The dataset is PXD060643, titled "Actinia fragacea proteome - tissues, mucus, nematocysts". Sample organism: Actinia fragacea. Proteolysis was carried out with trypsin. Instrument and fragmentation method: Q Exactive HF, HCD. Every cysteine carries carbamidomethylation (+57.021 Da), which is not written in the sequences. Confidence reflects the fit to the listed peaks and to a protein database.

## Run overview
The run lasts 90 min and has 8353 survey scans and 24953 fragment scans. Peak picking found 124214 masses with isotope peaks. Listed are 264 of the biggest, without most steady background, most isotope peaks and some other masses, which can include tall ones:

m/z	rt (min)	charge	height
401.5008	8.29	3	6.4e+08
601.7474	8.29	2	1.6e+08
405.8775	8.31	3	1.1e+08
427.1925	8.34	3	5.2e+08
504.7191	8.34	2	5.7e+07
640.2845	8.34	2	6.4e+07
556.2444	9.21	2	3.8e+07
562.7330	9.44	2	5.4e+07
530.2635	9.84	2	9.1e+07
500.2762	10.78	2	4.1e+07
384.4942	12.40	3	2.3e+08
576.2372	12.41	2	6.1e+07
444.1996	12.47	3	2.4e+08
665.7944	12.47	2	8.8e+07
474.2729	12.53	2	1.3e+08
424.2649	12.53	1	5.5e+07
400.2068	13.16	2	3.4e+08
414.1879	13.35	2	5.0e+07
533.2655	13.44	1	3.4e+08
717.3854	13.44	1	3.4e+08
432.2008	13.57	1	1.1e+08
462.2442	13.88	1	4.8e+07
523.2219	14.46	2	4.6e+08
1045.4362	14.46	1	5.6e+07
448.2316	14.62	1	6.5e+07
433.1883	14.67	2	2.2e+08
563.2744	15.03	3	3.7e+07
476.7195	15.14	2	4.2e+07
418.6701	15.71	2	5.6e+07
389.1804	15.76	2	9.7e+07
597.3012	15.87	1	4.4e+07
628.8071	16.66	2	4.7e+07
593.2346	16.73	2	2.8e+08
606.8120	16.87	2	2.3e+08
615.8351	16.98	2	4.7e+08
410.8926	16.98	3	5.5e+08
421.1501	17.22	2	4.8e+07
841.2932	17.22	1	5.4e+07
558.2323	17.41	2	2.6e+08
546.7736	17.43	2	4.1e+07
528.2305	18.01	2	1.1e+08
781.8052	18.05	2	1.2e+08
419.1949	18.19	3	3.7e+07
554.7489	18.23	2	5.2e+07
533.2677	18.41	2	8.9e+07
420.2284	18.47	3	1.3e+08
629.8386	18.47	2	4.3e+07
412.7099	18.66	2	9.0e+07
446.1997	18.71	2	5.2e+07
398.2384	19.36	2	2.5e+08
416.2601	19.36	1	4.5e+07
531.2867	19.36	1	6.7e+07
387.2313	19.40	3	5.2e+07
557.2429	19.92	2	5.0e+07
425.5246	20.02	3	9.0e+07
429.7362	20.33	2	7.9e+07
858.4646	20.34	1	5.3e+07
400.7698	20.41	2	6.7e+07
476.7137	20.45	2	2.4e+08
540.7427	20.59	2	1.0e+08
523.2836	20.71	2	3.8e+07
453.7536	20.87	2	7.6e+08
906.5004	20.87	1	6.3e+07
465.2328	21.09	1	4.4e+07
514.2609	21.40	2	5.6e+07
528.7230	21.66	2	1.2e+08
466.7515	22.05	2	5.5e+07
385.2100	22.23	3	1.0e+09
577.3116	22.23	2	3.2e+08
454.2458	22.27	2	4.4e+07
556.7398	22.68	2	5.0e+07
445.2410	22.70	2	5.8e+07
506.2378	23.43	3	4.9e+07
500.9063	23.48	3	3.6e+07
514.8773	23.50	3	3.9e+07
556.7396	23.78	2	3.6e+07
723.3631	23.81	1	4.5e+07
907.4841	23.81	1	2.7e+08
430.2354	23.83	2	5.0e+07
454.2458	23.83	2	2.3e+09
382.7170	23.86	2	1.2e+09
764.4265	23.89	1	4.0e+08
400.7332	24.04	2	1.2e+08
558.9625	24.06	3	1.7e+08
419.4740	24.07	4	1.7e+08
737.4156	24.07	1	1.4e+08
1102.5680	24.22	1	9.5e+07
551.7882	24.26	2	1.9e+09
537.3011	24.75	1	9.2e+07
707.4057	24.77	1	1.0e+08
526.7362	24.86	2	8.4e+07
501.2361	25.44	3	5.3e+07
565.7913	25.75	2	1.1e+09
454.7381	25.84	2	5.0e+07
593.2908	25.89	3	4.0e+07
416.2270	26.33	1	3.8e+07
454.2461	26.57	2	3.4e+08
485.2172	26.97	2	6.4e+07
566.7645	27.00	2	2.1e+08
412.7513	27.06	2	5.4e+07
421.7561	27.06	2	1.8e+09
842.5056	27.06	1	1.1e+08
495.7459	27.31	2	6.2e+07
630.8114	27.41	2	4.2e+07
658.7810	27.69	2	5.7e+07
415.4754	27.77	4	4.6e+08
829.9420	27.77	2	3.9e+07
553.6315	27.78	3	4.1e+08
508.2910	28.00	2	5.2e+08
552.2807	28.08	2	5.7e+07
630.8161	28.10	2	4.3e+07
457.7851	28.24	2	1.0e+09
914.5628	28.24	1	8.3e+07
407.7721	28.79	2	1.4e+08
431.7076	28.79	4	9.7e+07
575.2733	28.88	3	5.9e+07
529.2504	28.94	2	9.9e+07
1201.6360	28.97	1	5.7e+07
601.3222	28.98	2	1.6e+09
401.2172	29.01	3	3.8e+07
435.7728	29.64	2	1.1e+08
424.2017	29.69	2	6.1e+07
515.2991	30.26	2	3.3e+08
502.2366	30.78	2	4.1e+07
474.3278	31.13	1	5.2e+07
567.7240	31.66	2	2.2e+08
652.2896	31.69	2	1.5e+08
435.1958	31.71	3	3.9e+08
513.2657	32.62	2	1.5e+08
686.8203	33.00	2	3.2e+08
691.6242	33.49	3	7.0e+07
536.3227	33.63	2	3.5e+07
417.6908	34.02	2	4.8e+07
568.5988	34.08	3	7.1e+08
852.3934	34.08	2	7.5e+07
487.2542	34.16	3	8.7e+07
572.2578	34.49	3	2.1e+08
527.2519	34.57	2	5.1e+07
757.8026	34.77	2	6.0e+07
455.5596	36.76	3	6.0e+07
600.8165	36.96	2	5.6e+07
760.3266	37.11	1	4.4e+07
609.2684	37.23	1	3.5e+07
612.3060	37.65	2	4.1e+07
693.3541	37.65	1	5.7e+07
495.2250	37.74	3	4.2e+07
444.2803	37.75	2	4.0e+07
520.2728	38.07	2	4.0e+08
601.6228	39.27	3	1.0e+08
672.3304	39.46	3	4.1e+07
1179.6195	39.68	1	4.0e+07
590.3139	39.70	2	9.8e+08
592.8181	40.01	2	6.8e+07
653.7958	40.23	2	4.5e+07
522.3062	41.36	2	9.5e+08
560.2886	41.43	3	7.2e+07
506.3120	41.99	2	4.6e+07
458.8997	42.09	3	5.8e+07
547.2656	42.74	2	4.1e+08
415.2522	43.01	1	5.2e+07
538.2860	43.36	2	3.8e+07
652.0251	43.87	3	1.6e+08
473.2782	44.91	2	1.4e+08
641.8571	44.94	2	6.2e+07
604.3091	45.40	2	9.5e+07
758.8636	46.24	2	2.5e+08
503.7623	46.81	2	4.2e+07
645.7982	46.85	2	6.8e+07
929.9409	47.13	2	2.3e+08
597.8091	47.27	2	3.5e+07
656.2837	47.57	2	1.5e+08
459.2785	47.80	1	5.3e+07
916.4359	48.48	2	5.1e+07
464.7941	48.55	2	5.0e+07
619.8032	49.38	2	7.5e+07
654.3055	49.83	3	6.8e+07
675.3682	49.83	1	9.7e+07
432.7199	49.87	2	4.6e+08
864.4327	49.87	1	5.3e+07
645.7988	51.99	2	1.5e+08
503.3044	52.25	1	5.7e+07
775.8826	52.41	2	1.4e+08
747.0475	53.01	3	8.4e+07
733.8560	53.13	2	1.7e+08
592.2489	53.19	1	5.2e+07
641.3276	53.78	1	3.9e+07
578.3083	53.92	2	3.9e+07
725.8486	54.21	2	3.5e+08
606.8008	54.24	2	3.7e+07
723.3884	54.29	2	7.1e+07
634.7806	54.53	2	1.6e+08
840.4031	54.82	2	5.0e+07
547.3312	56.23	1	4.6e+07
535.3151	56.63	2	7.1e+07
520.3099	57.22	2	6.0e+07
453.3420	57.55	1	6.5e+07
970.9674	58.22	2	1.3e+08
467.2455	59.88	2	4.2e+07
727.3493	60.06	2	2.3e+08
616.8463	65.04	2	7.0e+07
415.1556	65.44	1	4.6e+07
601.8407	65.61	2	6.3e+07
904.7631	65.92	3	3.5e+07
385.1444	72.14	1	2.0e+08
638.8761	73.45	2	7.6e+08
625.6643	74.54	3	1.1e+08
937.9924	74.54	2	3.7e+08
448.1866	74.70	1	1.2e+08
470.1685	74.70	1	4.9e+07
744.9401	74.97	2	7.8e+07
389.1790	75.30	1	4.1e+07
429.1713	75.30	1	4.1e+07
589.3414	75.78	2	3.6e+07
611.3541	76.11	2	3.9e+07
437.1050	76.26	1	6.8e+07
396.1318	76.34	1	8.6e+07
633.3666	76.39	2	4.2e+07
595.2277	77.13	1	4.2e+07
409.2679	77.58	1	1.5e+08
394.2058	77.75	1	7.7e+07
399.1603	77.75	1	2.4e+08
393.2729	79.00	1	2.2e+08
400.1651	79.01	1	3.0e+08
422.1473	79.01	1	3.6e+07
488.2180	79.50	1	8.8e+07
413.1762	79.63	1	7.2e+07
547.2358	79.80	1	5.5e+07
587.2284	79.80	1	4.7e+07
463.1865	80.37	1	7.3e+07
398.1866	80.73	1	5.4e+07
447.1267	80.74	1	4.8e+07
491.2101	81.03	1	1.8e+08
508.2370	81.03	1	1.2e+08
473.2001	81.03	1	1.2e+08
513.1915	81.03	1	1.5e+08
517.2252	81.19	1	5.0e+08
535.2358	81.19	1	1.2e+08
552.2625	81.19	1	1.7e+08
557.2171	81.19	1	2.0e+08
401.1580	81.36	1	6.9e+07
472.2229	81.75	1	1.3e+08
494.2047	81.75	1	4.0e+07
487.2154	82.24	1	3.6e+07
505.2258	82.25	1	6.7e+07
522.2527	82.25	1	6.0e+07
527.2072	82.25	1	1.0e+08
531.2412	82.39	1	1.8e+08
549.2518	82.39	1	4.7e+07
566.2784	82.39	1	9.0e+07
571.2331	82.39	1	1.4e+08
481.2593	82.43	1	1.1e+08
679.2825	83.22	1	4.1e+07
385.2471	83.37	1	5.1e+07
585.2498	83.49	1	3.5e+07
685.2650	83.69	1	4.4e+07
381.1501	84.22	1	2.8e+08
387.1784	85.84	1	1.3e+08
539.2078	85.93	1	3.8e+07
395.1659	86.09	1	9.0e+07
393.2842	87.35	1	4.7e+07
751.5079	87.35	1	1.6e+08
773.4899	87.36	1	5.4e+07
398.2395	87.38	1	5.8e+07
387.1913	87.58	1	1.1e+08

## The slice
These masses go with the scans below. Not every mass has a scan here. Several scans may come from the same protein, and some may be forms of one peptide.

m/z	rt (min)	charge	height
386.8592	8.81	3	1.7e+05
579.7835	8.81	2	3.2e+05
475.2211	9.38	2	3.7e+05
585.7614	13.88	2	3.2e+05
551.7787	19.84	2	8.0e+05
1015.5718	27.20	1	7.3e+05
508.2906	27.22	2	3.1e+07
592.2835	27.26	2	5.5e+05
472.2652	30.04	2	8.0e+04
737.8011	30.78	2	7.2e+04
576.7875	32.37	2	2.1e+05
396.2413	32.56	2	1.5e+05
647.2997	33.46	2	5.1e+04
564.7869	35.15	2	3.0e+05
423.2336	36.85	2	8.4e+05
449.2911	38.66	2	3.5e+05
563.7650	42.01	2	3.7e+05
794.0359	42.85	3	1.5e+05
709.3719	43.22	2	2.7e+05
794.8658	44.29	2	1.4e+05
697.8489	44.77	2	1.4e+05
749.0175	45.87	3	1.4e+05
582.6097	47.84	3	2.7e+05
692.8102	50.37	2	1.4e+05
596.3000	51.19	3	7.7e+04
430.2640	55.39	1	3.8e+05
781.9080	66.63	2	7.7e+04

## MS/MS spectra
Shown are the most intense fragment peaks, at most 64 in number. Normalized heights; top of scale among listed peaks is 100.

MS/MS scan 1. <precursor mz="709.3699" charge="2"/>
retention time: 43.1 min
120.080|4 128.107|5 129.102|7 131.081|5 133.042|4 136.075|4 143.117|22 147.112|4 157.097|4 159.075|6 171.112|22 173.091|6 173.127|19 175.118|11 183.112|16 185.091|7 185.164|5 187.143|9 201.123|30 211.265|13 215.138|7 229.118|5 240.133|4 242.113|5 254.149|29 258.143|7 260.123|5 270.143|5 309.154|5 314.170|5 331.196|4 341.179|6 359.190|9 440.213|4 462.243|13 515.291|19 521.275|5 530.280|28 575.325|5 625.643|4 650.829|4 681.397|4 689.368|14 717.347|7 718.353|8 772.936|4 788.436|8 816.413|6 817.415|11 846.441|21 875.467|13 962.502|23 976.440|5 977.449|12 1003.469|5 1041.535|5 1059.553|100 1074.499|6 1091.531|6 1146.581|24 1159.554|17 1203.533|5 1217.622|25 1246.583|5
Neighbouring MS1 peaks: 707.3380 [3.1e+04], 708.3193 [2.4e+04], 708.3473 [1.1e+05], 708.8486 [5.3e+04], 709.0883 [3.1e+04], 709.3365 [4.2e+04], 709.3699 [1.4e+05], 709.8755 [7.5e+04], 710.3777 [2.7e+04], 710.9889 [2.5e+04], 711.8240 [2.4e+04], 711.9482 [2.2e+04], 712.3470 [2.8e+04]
First choice: LSTGRVSGDVSPSR
How sure: 50%
Other possibilities: none of these [50%]
Protein: Ankyrin repeat domain-containing protein 26-like (LOC116297106, A0A6P8I7T6, Actinia tenebrosa), if the peptide is right
Assignments: 175.12 is y1; 717.35 is y7; 1217.62 is y12; 201.12 is b2; 359.19 is b4; 515.29 is b5; 530.28 is b11^2; 183.11 is b2-18; 341.18 is b4-18; 1041.54 is b11-18; 521.28 is b11-18^2; 173.13 is a2; 331.20 is a4

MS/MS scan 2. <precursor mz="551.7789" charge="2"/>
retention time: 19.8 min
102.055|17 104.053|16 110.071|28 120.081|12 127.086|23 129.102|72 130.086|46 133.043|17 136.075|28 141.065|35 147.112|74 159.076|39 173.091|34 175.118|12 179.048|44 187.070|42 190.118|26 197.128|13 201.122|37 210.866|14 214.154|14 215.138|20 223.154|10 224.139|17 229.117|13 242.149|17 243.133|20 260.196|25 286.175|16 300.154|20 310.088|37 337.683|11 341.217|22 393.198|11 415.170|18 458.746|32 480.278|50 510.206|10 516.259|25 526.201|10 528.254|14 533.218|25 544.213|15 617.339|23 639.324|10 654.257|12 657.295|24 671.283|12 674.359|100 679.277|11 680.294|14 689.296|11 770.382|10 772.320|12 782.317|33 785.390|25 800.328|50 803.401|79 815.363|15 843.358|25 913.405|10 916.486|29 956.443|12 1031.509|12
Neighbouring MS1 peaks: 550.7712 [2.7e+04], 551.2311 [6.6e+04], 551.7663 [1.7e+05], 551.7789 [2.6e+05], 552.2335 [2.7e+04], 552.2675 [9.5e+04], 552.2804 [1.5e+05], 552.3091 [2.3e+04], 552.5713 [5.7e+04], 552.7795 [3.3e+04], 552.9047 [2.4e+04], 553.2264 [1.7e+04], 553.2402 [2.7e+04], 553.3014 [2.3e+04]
First choice: ADLEGHGYLK
How sure: 99%
Protein: Uncharacterized protein LOC116292849 (LOC116292849, A0A6P8HTP1, Actinia tenebrosa)
Assignments: 147.11 is y1; 260.20 is y2; 480.28 is y4; 617.34 is y5; 674.36 is y6; 337.68 is y6^2; 803.40 is y7; 916.49 is y8; 458.75 is y8^2; 1031.51 is y9; 516.26 is y9^2; 187.07 is b2; 300.15 is b3; 680.29 is b7; 843.36 is b8; 956.44 is b9; 129.10 is y1-18; 130.09 is y1-17; 785.39 is y7-18; 393.20 is y7-18^2; 159.08 is a2; 815.36 is a8; 201.12 is int DL-28; 215.14 is int LE-28; 229.12 is int DL; 243.13 is int LE; 415.17 is int GHGY; 102.06 is imm E; 110.07 is imm H; 136.08 is imm Y

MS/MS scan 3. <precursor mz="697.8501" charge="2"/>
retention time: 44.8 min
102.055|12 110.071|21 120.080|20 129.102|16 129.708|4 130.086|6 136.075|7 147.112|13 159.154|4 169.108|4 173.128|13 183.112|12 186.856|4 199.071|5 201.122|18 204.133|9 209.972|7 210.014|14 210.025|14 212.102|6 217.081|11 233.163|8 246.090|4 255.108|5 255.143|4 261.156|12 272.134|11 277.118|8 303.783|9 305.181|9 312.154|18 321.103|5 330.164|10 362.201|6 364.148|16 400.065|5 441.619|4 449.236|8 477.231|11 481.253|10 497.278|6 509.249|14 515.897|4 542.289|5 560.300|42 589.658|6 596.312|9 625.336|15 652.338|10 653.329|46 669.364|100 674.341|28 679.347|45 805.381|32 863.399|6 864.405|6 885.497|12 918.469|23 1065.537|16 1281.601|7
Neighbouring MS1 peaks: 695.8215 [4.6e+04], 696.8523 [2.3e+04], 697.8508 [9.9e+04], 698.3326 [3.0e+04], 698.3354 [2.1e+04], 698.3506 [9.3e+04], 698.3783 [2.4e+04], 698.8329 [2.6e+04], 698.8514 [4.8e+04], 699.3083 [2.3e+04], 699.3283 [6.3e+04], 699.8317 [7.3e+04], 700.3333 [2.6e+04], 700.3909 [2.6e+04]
First choice: LSEFLMNPTTNK
How sure: 99%
Protein: Oligomycin sensitivity conferral protein (LOC116305289, A0A6P8IVB4, Actinia tenebrosa)
Assignments: 147.11 is y1; 261.16 is y2; 362.20 is y3; 560.30 is y5; 674.34 is y6; 805.38 is y7; 918.47 is y8; 1065.54 is y9; 1281.60 is y11; 201.12 is b2; 330.16 is b3; 477.23 is b4; 129.10 is y1-18; 130.09 is y1-17; 542.29 is y5-18; 183.11 is b2-18; 312.15 is b3-18; 173.13 is a2; 449.24 is a4; 364.15 is int SEF; 102.06 is imm E; 120.08 is imm F

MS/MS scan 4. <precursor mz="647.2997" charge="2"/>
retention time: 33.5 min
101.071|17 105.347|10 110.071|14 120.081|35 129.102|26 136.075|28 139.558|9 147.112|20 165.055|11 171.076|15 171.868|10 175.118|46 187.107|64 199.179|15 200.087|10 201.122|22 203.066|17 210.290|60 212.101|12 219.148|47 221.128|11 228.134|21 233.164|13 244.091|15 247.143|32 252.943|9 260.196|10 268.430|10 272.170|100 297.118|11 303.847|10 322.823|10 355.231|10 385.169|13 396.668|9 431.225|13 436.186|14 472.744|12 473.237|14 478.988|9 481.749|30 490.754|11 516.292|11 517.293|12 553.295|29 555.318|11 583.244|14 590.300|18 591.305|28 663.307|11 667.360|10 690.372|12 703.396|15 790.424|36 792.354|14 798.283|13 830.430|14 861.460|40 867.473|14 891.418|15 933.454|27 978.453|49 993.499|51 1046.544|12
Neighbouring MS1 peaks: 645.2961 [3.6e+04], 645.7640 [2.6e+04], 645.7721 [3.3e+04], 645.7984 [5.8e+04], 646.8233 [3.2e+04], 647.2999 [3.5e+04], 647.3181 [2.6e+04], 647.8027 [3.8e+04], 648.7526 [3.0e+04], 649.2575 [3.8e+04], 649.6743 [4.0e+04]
First choice: SDISVENLCEK
How sure: 90%
Protein: Uncharacterized protein LOC116299195 (LOC116299195, A0A6P8I6T8, Actinia tenebrosa)
Assignments: 147.11 is y1; 436.19 is y3; 663.31 is y5; 792.35 is y6; 891.42 is y7; 978.45 is y8; 203.07 is b2; 129.10 is y1-18; 385.17 is b4-18

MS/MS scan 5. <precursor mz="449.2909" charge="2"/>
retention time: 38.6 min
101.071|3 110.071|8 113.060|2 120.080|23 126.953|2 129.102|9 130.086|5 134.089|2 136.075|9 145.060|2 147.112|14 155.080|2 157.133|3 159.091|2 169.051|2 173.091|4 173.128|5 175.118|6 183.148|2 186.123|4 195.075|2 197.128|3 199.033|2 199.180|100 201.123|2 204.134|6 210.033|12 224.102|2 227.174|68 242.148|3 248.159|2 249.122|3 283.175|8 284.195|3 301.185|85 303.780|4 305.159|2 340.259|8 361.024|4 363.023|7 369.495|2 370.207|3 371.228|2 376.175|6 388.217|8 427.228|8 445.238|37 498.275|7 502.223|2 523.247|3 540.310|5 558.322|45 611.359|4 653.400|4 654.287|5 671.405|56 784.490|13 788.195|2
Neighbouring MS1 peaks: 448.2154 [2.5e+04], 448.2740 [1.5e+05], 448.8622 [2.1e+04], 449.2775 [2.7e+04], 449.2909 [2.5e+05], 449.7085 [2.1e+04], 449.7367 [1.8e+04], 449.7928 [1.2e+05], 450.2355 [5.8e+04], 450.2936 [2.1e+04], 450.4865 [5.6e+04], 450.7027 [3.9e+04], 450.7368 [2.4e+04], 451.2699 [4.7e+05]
First choice: ILILGSPGK
How sure: 99%
Protein: Uncharacterized protein LOC116287299 (LOC116287299, A0A6P8H309, Actinia tenebrosa)
Assignments: 147.11 is y1; 204.13 is y2; 301.19 is y3; 388.22 is y4; 445.24 is y5; 558.32 is y6; 671.41 is y7; 784.49 is y8; 227.17 is b2; 340.26 is b3; 129.10 is y1-18; 130.09 is y1-17; 186.12 is y2-18; 283.18 is y3-18; 370.21 is y4-18; 427.23 is y5-18; 540.31 is y6-18; 653.40 is y7-18; 199.18 is a2; 145.06 is int GS; 155.08 is int PG; 284.20 is int ILG; 371.23 is int ILGS

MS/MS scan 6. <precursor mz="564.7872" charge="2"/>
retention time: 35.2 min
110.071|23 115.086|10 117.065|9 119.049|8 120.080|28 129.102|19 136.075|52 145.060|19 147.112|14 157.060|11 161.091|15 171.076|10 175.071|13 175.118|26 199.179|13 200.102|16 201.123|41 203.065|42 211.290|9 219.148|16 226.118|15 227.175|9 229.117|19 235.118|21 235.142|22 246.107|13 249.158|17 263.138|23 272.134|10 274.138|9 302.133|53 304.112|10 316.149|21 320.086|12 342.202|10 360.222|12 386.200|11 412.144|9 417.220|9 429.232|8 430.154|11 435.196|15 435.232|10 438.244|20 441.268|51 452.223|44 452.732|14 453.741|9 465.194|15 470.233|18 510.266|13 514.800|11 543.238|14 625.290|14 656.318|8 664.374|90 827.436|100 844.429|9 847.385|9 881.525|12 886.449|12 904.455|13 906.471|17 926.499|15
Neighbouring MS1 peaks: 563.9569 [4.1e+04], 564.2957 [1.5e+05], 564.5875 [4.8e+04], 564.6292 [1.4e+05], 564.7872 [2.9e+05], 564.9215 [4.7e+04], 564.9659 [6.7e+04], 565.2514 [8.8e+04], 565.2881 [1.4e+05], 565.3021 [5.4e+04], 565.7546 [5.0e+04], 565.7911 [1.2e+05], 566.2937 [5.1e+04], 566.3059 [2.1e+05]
First choice: SDVYVIYNR
How sure: 98%
Protein: Ficolin-2-like (LOC116299610, A0A6P8IEA9, Actinia tenebrosa)
Assignments: 175.12 is y1; 452.22 is y3; 664.37 is y5; 827.44 is y6; 926.50 is y7; 203.07 is b2; 302.13 is b3; 465.19 is b4; 272.13 is y2-17; 435.20 is y3-17; 175.07 is a2; 274.14 is a3; 136.08 is imm Y

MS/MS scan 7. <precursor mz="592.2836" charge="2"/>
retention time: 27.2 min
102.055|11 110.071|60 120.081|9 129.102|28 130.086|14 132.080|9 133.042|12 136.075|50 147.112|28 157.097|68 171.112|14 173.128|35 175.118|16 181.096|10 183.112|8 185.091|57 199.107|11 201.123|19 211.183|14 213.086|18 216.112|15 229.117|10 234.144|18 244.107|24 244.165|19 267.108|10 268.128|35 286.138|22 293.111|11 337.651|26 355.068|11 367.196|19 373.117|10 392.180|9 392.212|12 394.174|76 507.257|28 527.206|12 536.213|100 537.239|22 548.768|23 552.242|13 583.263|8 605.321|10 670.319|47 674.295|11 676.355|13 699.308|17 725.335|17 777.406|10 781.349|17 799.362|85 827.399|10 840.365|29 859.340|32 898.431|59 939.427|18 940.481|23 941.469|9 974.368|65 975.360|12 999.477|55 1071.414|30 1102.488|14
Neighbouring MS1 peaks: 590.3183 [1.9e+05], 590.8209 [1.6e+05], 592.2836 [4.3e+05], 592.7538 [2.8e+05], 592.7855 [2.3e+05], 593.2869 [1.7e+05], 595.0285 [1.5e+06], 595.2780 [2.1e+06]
First choice: SPTVEYICSK
How sure: 99%
Protein: Calcium-binding protein 39-like (LOC116294103, A0A6P8HMB5, Actinia tenebrosa)
Assignments: 147.11 is y1; 234.14 is y2; 394.17 is y3; 507.26 is y4; 670.32 is y5; 799.36 is y6; 898.43 is y7; 999.48 is y8; 548.77 is y9^2; 185.09 is b2; 286.14 is b3; 129.10 is y1-18; 130.09 is y1-17; 781.35 is y6-18; 268.13 is b3-18; 367.20 is b4-18; 157.10 is a2; 171.11 is int PT-28; 173.13 is int TV-28; 181.10 is int PT-18; 183.11 is int TV-18; 199.11 is int PT; 201.12 is int TV; 229.12 is int VE; 293.11 is int EY; 392.18 is int VEY; 102.06 is imm E; 133.04 is imm C(cam); 136.08 is imm Y

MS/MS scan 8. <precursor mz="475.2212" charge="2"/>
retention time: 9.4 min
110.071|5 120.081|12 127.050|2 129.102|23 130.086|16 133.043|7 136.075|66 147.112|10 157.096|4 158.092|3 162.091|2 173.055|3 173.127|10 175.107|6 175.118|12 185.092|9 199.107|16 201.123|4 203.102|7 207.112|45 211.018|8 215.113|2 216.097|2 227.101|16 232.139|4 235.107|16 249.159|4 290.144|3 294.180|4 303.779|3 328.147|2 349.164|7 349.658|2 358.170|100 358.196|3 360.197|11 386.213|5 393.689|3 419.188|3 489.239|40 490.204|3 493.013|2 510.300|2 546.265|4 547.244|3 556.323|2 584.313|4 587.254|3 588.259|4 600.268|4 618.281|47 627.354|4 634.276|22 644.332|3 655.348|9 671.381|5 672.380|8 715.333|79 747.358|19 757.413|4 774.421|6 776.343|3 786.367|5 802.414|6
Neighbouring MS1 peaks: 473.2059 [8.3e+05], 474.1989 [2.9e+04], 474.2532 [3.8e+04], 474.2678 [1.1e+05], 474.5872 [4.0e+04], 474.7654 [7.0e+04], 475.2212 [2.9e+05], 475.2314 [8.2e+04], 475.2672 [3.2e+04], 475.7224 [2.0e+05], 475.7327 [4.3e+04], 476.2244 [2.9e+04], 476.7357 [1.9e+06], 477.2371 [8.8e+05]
First choice: YAPEEQGR
How sure: 99%
Protein: Ficolin-2-like (LOC116299610, A0A6P8IEA9, Actinia tenebrosa)
Assignments: 175.12 is y1; 232.14 is y2; 360.20 is y3; 489.24 is y4; 618.28 is y5; 715.33 is y6; 358.17 is y6^2; 786.37 is y7; 393.69 is y7^2; 235.11 is b2; 158.09 is y1-17; 215.11 is y2-17; 600.27 is y5-18; 349.16 is y6-18^2; 349.66 is y6-17^2; 207.11 is a2; 199.11 is int PE-28; 227.10 is int PE; 136.08 is imm Y

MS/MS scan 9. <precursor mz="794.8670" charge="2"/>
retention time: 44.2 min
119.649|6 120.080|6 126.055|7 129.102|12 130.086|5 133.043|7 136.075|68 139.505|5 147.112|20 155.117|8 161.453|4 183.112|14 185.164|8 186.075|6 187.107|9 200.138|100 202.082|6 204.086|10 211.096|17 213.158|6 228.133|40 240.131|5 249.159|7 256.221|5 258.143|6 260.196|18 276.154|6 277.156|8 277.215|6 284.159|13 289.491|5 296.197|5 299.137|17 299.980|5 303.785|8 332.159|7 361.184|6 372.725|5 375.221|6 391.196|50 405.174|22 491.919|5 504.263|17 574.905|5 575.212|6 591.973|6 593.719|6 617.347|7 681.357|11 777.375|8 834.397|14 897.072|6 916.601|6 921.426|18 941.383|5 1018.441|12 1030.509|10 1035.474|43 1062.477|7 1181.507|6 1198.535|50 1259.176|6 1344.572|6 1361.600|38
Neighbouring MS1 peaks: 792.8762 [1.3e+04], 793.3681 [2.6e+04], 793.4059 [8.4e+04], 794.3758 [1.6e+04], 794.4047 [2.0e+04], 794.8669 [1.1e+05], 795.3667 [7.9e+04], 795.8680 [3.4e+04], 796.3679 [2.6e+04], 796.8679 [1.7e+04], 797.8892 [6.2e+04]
First choice: NLYYNSGCIEDIK
How sure: 99%
Protein: Glycine N-methyltransferase (LOC116294365, A0A6P8HN73, Actinia tenebrosa)
Assignments: 147.11 is y1; 260.20 is y2; 375.22 is y3; 504.26 is y4; 617.35 is y5; 777.38 is y6; 834.40 is y7; 921.43 is y8; 1035.47 is y9; 1198.54 is y10; 1361.60 is y11; 228.13 is b2; 391.20 is b3; 129.10 is y1-18; 130.09 is y1-17; 1018.44 is y9-17; 1181.51 is y10-17; 1344.57 is y11-17; 200.14 is a2; 202.08 is int NS; 249.16 is int LY-28; 277.16 is int LY; 133.04 is imm C(cam); 136.08 is imm Y

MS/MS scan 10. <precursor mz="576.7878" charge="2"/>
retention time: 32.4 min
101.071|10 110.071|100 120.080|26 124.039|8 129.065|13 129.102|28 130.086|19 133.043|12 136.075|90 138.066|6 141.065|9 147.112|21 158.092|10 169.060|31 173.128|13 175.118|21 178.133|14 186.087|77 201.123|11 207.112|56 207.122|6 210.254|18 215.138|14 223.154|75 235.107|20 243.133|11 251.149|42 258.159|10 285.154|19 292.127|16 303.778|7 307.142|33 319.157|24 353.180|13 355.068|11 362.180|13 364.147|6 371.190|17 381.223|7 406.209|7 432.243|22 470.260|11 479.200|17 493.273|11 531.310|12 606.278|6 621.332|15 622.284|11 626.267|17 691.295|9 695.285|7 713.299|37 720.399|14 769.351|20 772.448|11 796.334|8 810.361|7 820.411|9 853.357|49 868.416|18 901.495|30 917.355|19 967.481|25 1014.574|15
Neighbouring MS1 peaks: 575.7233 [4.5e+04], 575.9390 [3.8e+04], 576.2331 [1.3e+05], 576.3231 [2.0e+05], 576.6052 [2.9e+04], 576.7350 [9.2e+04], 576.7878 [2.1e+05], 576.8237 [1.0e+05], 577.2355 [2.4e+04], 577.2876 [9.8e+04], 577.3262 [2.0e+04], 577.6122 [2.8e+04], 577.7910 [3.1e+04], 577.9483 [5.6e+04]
First choice: GQVVFDTVCK
How sure: 99%
Protein: FERM domain-containing protein 5-like (LOC116294208, A0A6P8HMN5, Actinia tenebrosa)
Assignments: 147.11 is y1; 307.14 is y2; 406.21 is y3; 622.28 is y5; 769.35 is y6; 868.42 is y7; 967.48 is y8; 186.09 is b2; 285.15 is b3; 129.10 is y1-18; 130.09 is y1-17; 169.06 is b2-17; 158.09 is a2; 364.15 is int FDT; 101.07 is imm Q; 120.08 is imm F; 133.04 is imm C(cam)
Probable second peptide in the scan: HIEIQVLGDK (2+, m/z 576.32): 251.15 is b2; 319.16 is y3; 432.24 is y4; 493.27 is b4; 531.31 is y5; 621.33 is b5; 720.40 is b6; 772.45 is y7; 901.50 is y8; 1014.57 is y9

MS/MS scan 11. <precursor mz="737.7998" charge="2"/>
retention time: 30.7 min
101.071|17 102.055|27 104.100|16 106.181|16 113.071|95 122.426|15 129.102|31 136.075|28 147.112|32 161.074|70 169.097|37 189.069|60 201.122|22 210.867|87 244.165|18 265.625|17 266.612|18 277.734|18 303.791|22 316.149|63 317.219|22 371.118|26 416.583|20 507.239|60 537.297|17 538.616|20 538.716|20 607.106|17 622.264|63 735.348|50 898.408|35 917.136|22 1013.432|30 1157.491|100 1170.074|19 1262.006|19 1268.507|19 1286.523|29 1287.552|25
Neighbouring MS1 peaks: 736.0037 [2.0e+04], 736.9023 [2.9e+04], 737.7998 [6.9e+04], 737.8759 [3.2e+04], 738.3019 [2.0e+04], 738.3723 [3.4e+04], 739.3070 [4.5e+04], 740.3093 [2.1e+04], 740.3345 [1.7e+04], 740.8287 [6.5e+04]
First choice: GMEGSDYLDGSESK
How sure: 99%
Protein: Hephaestin-like protein isoform X1 (LOC116308768, A0A6P8J5W3, Actinia tenebrosa)
Assignments: 147.11 is y1; 507.24 is y5; 622.26 is y6; 735.35 is y7; 898.41 is y8; 1013.43 is y9; 1157.49 is y11; 1286.52 is y12; 189.07 is b2; 129.10 is y1-18; 1268.51 is y12-18; 161.07 is a2; 102.06 is imm E; 136.08 is imm Y

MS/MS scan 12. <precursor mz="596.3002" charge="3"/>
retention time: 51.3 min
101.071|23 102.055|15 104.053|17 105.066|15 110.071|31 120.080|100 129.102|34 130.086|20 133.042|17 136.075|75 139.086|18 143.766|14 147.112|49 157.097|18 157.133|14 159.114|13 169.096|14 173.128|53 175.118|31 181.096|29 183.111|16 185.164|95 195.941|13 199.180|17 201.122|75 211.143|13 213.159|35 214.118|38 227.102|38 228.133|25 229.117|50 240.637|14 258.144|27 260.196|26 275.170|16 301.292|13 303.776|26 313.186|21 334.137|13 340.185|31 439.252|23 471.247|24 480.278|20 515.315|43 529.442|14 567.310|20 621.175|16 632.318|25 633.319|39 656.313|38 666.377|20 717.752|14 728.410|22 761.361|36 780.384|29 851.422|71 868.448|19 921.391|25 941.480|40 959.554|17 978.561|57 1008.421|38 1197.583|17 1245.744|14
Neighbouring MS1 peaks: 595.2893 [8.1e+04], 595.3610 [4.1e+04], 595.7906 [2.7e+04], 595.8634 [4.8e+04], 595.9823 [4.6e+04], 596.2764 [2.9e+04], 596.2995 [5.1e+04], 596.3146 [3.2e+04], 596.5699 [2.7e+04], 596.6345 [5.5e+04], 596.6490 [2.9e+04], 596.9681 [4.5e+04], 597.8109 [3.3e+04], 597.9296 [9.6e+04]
First choice: INPEIVISCEDEIQK
How sure: 99%
Protein: Golgi apparatus protein 1-like isoform X1 (LOC116292546, A0A6P8HIS0, Actinia tenebrosa)
Assignments: 147.11 is y1; 275.17 is y2; 632.32 is y5; 761.36 is y6; 921.39 is y7; 1008.42 is y8; 780.38 is y13^2; 228.13 is b2; 567.31 is b5; 666.38 is b6; 129.10 is y1-18; 130.09 is y1-17; 258.14 is y2-17; 101.07 is imm Q; 102.06 is imm E; 133.04 is imm C(cam)

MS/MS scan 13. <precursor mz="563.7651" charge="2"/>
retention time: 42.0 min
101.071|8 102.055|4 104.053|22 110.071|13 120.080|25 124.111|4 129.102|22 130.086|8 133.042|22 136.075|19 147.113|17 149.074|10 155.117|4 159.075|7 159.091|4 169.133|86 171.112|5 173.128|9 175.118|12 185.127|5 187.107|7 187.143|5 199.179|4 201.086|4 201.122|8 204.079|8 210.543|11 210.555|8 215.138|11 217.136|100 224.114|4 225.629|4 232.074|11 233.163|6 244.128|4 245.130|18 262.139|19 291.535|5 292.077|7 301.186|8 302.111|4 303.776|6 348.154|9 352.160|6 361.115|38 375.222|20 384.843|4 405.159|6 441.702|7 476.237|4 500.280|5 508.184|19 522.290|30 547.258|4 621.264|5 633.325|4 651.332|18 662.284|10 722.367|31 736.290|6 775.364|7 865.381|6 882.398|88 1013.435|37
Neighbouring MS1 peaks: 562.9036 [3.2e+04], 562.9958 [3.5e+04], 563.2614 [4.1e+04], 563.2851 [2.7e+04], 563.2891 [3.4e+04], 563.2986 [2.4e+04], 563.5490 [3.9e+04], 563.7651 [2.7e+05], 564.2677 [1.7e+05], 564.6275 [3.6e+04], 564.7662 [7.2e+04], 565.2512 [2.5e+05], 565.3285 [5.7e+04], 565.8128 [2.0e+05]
First choice: IMCAEFLDK
How sure: 99%
Protein: Calcium-binding protein 39-like (LOC116294103, A0A6P8HMB5, Actinia tenebrosa)
Assignments: 147.11 is y1; 262.14 is y2; 375.22 is y3; 522.29 is y4; 651.33 is y5; 722.37 is y6; 882.40 is y7; 441.70 is y7^2; 1013.44 is y8; 245.13 is b2; 405.16 is b3; 129.10 is y1-18; 130.09 is y1-17; 244.13 is y2-18; 633.33 is y5-18; 217.14 is a2; 201.09 is int AE; 204.08 is int CA-28; 232.07 is int CA; 292.08 is int MC; 348.15 is int AEF; 361.12 is int CAE; 508.18 is int CAEF; 102.06 is imm E; 104.05 is imm M; 120.08 is imm F; 133.04 is imm C(cam)

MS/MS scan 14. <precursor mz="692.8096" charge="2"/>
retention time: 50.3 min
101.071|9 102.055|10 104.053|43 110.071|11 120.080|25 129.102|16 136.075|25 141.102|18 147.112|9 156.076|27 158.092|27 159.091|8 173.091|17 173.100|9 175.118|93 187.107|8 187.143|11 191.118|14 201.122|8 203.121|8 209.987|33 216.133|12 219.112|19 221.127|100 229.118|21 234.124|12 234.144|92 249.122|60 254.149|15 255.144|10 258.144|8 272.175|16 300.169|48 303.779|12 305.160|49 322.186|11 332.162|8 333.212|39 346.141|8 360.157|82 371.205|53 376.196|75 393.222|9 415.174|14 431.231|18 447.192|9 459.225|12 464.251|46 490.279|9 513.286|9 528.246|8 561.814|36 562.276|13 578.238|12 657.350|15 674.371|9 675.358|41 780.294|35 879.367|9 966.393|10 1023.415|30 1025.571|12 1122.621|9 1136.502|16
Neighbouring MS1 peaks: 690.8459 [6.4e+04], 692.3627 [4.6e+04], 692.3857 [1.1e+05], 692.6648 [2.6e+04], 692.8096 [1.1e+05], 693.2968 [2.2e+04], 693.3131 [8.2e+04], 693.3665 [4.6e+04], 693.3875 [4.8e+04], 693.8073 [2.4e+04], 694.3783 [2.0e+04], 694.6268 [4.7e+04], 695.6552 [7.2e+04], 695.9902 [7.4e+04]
First choice: TFLGSVSDYCVH
How sure: 99%
Protein: Uncharacterized protein LOC116304096 (LOC116304096, A0A6P8IR66, Actinia tenebrosa)
Assignments: 156.08 is y1; 255.14 is y2; 415.17 is y3; 578.24 is y4; 780.29 is y6; 879.37 is y7; 966.39 is y8; 1023.42 is y9; 1136.50 is y10; 249.12 is b2; 221.13 is a2; 258.14 is int LGS; 110.07 is imm H; 120.08 is imm F; 136.08 is imm Y

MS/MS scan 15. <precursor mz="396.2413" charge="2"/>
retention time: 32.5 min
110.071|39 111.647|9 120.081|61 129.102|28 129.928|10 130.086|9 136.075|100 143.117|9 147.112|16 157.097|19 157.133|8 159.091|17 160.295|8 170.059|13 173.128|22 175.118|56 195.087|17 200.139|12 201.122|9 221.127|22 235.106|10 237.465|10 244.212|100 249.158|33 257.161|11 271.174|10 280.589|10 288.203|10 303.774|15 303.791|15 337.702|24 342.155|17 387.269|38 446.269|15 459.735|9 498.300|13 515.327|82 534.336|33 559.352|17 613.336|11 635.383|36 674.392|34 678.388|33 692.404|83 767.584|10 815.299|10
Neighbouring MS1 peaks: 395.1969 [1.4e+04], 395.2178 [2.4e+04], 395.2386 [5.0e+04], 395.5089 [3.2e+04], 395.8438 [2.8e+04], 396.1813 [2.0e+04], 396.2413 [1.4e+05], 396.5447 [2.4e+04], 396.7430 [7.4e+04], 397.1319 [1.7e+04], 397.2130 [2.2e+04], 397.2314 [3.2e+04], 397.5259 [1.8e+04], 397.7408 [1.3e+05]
First choice: VGTFLVR
How sure: 95%
Protein: GRB2-related adapter protein 2-like (LOC116306038, A0A6P8J2P1, Actinia tenebrosa)
Assignments: 175.12 is y1; 387.27 is y3; 534.34 is y4; 635.38 is y5; 692.40 is y6; 157.10 is b2; 257.16 is y2-17; 674.39 is y6-18; 337.70 is y6-18^2; 129.10 is a2; 120.08 is imm F

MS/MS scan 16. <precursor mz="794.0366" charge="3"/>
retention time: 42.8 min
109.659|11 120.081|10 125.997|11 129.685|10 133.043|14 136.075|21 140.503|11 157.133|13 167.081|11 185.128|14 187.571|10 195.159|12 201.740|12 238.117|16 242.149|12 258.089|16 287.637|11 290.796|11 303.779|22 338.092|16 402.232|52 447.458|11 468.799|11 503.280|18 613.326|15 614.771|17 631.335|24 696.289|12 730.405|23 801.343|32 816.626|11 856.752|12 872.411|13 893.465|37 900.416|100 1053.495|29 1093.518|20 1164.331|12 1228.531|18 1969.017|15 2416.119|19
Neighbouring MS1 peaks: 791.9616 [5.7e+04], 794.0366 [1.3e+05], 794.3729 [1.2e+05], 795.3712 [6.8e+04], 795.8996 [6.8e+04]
First choice: SGLYNHEVPCAVCYVQTPSAK
How sure: 90%
Protein: Short-chain collagen C4-like isoform X2 (LOC116298120, A0A6P8I4F9, Actinia tenebrosa)
Assignments: 402.23 is y4; 503.28 is y5; 631.34 is y6; 730.41 is y7; 893.47 is y8; 1053.50 is y9; 801.34 is b7; 900.42 is b8; 1228.53 is b11; 614.77 is b11^2; 613.33 is y6-18; 258.09 is int PC; 133.04 is imm C(cam); 136.08 is imm Y

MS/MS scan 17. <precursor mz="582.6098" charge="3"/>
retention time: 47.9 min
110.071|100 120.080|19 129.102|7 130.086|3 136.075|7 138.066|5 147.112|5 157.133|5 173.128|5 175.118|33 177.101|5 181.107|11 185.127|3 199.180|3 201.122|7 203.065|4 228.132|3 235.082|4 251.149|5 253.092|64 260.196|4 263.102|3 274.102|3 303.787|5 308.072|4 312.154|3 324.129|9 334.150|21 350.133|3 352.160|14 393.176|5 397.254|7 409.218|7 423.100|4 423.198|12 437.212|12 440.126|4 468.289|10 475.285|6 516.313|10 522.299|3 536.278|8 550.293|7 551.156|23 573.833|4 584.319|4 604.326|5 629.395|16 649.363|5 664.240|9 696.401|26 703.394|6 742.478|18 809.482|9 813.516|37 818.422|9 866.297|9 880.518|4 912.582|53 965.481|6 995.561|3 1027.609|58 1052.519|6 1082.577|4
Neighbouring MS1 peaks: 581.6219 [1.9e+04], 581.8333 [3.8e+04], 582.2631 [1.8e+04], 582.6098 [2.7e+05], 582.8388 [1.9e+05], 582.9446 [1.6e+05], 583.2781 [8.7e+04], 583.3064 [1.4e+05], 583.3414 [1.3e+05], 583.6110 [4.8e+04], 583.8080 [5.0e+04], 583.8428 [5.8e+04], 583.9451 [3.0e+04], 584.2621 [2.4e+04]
First choice: M[+15.9949]CDQISDAILDAHLK
How sure: 99%
Protein: methionine adenosyltransferase (LOC116307150, A0A6P8J0X4, Actinia tenebrosa)
Assignments: 147.11 is y1; 260.20 is y2; 397.25 is y3; 468.29 is y4; 696.40 is y6; 809.48 is y7; 880.52 is y8; 1082.58 is y10; 308.07 is b2; 423.10 is b3; 551.16 is b4; 664.24 is b5; 866.30 is b7; 129.10 is y1-18; 130.09 is y1-17; 274.10 is int SDA; 324.13 is int DAH; 437.21 is int LDAH; 110.07 is imm H

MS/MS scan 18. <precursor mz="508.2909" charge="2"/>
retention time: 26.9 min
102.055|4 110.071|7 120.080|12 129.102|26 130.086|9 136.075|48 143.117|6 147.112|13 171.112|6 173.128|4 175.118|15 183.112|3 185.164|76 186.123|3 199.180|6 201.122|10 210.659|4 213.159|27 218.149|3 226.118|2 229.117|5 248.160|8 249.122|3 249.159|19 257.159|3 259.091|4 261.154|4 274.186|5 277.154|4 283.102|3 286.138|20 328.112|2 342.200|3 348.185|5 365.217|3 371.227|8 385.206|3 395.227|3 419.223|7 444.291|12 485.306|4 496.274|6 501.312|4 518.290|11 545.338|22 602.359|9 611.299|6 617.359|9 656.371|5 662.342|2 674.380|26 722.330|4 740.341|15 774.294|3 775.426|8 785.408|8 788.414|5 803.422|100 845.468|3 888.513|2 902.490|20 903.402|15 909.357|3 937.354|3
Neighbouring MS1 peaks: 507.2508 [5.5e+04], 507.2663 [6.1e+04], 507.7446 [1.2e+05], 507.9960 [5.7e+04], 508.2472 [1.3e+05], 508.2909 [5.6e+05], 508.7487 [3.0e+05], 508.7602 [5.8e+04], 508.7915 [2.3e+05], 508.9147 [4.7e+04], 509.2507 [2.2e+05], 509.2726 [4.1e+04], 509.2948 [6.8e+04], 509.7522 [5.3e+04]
First choice: LGDIVVASNK
How sure: 99%
Protein: C-1-tetrahydrofolate synthase, cytoplasmic (LOC116289095, A0A6P8HH08, Actinia tenebrosa)
Assignments: 147.11 is y1; 261.15 is y2; 348.19 is y3; 419.22 is y4; 518.29 is y5; 617.36 is y6; 845.47 is y8; 902.49 is y9; 171.11 is b2; 286.14 is b3; 129.10 is y1-18; 130.09 is y1-17; 143.12 is a2

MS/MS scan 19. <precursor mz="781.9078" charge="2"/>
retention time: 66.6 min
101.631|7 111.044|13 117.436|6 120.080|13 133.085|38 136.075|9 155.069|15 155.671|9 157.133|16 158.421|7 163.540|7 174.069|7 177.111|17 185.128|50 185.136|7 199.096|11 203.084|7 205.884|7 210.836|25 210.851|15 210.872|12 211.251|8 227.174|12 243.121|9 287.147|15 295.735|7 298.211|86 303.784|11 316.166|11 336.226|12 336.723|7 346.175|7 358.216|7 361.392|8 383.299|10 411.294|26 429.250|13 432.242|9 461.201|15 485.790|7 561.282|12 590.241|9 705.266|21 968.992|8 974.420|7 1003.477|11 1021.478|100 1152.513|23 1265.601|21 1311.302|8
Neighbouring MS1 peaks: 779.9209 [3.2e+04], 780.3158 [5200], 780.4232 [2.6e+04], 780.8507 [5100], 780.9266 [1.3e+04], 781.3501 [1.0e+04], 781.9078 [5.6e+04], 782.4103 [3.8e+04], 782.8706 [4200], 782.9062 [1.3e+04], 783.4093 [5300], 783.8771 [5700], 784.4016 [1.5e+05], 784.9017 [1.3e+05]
First choice: no peptide assigned

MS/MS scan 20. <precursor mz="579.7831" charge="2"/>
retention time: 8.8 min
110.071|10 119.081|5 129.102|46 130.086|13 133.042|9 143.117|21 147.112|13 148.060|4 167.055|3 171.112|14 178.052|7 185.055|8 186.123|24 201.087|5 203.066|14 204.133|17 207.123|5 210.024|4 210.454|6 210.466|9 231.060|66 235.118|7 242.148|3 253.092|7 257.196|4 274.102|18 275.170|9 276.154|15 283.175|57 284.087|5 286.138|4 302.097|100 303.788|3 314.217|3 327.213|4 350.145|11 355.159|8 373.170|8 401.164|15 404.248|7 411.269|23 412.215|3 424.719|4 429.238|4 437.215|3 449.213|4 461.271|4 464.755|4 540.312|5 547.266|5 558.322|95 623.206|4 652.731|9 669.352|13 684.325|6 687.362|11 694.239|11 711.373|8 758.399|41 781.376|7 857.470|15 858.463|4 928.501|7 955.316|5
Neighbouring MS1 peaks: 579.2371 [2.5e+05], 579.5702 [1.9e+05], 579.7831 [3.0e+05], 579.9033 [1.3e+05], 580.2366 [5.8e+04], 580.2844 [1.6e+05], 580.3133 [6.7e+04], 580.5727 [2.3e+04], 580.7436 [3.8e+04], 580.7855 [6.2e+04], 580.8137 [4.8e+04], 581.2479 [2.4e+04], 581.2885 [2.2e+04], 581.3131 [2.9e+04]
First choice: DDAVAEPGKKE
How sure: 99%
Protein: Uncharacterized protein LOC116304096 (LOC116304096, A0A6P8IR66, Actinia tenebrosa)
Assignments: 148.06 is y1; 276.15 is y2; 404.25 is y3; 461.27 is y4; 558.32 is y5; 687.36 is y6; 758.40 is y7; 857.47 is y8; 429.24 is y8^2; 928.50 is y9; 464.76 is y9^2; 231.06 is b2; 302.10 is b3; 401.16 is b4; 540.31 is y5-18; 669.35 is y6-18; 284.09 is b3-18; 203.07 is a2; 274.10 is a3; 373.17 is a4; 143.12 is int AV-28; 171.11 is int AV; 186.12 is int GK; 201.09 is int AE; 242.15 is int AVA; 257.20 is int KK; 283.18 is int PGK; 286.14 is int DAV; 314.22 is int GKK; 355.16 is int AEPG; 411.27 is int PGKK; 412.22 is int EPGK

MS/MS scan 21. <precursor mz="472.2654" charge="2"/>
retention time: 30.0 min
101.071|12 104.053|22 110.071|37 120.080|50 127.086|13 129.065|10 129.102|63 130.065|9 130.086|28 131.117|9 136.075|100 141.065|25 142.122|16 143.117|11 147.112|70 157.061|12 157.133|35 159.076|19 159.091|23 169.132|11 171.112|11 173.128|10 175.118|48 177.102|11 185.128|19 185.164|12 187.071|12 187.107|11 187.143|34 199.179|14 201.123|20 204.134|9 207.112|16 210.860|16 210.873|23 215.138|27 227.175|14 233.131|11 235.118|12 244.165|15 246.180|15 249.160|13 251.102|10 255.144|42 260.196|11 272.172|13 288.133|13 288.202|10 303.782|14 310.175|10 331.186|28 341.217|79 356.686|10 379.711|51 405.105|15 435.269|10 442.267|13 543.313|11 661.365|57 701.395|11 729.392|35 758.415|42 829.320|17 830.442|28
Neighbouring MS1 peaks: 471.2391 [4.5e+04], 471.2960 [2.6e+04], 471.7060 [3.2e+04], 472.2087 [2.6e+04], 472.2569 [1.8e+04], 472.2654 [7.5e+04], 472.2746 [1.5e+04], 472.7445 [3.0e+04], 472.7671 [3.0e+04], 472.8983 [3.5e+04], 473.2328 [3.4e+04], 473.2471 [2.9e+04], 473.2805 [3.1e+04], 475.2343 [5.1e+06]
First choice: ITWTTPPK
How sure: 99%
Protein: Uncharacterized protein LOC116286317 (LOC116286317, A0A6P8H7E4, Actinia tenebrosa)
Assignments: 147.11 is y1; 244.17 is y2; 341.22 is y3; 442.27 is y4; 543.31 is y5; 729.39 is y6; 830.44 is y7; 215.14 is b2; 129.10 is y1-18; 130.09 is y1-17; 356.69 is y6-17^2; 187.14 is a2; 159.09 is imm W

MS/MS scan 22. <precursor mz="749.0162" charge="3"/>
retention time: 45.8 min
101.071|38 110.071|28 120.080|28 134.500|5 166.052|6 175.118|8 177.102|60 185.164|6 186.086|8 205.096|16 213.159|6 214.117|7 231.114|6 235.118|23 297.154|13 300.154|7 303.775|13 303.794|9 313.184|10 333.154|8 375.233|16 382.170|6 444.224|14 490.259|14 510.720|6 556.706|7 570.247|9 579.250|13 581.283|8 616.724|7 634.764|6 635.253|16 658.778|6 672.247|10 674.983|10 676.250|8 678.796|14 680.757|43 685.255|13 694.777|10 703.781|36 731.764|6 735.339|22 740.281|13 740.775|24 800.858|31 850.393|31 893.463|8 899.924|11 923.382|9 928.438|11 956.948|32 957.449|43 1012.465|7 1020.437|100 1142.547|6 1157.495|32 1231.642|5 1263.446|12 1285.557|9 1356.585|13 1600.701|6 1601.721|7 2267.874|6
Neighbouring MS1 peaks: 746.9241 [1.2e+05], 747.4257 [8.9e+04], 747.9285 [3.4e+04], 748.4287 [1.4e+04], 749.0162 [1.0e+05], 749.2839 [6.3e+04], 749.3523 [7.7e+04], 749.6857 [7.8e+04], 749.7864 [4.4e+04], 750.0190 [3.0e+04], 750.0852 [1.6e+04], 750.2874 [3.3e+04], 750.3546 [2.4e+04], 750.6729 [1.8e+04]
First choice: GFQGGVVMLAQHPSCADDISR
How sure: 99%
Protein: Golgi apparatus protein 1-like isoform X1 (LOC116292546, A0A6P8HIS0, Actinia tenebrosa)
Assignments: 175.12 is y1; 375.23 is y3; 490.26 is y4; 923.38 is y8; 1020.44 is y9; 510.72 is y9^2; 1157.50 is y10; 579.25 is y10^2; 1285.56 is y11; 1356.59 is y12; 678.80 is y12^2; 735.34 is y13^2; 1600.70 is y14; 800.86 is y14^2; 850.39 is y15^2; 899.92 is y16^2; 928.44 is y17^2; 956.95 is y18^2; 205.10 is b2; 333.15 is b3; 570.25 is y10-18^2; 634.76 is y11-17^2; 1012.47 is y19-17^2; 177.10 is a2; 186.09 is int QG; 214.12 is int GGV; 231.11 is int VM; 235.12 is int HP; 313.18 is int LAQ; 444.22 is int MLAQ; 101.07 is imm Q; 110.07 is imm H; 120.08 is imm F; 957.45 is y18^2 13C

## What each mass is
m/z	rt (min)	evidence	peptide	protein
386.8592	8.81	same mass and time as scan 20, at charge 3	DDAVAEPGKKE	Uncharacterized protein LOC116304096 (A0A6P8IR66)
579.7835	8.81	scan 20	DDAVAEPGKKE	Uncharacterized protein LOC116304096 (A0A6P8IR66)
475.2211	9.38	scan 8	YAPEEQGR	Ficolin-2-like (A0A6P8IEA9)
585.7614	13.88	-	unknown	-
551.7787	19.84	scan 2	ADLEGHGYLK	Uncharacterized protein LOC116292849 (A0A6P8HTP1)
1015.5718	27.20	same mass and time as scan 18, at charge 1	LGDIVVASNK	C-1-tetrahydrofolate synthase, cytoplasmic (A0A6P8HH08)
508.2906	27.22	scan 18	LGDIVVASNK	C-1-tetrahydrofolate synthase, cytoplasmic (A0A6P8HH08)
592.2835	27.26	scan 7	SPTVEYICSK	Calcium-binding protein 39-like (A0A6P8HMB5)
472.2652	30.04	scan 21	ITWTTPPK	Uncharacterized protein LOC116286317 (A0A6P8H7E4)
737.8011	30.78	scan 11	GMEGSDYLDGSESK	Hephaestin-like protein isoform X1 (A0A6P8J5W3)
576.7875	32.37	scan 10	GQVVFDTVCK	FERM domain-containing protein 5-like (A0A6P8HMN5)
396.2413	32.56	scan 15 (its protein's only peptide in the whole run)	VGTFLVR	GRB2-related adapter protein 2-like (A0A6P8J2P1) (rests on one peptide)
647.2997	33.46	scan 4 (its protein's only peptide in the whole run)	SDISVENLCEK	Uncharacterized protein LOC116299195 (A0A6P8I6T8) (rests on one peptide)
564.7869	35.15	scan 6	SDVYVIYNR	Ficolin-2-like (A0A6P8IEA9)
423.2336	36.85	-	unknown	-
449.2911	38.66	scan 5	ILILGSPGK	Uncharacterized protein LOC116287299 (A0A6P8H309)
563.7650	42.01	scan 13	IMCAEFLDK	Calcium-binding protein 39-like (A0A6P8HMB5)
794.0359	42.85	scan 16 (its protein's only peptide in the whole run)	SGLYNHEVPCAVCYVQTPSAK	Short-chain collagen C4-like isoform X2 (A0A6P8I4F9) (rests on one peptide)
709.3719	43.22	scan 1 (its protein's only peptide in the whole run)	LSTGRVSGDVSPSR (uncertain)	Ankyrin repeat domain-containing protein 26-like (A0A6P8I7T6), if the peptide is right (rests on one peptide)
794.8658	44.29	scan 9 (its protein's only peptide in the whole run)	NLYYNSGCIEDIK	Glycine N-methyltransferase (A0A6P8HN73) (rests on one peptide)
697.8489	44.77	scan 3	LSEFLMNPTTNK	Oligomycin sensitivity conferral protein (A0A6P8IVB4)
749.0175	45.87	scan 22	GFQGGVVMLAQHPSCADDISR	Golgi apparatus protein 1-like isoform X1 (A0A6P8HIS0)
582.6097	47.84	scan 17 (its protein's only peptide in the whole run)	M[+15.9949]CDQISDAILDAHLK	methionine adenosyltransferase (A0A6P8J0X4) (rests on one peptide)
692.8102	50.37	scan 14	TFLGSVSDYCVH	Uncharacterized protein LOC116304096 (A0A6P8IR66)
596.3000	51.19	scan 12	INPEIVISCEDEIQK	Golgi apparatus protein 1-like isoform X1 (A0A6P8HIS0)
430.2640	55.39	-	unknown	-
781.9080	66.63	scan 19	unknown	-

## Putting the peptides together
- Scans 6 and 8: 2 peptides of Ficolin-2-like (LOC116299610, A0A6P8IEA9, Actinia tenebrosa). These scans cover residues 237-245 and 278-285 of its 356 residues.
- Scans 7 and 13: 2 peptides of Calcium-binding protein 39-like (LOC116294103, A0A6P8HMB5, Actinia tenebrosa). These scans cover residues 113-122 and 196-204 of its 335 residues.
- Scans 12 and 22: 2 peptides of Golgi apparatus protein 1-like isoform X1 (LOC116292546, A0A6P8HIS0, Actinia tenebrosa). These scans cover residues 88-108 and 415-429 of its 1141 residues.
- Scans 14 and 20: 2 peptides of Uncharacterized protein LOC116304096 (LOC116304096, A0A6P8IR66, Actinia tenebrosa). These scans cover residues 132-143 and 158-168 of its 168 residues.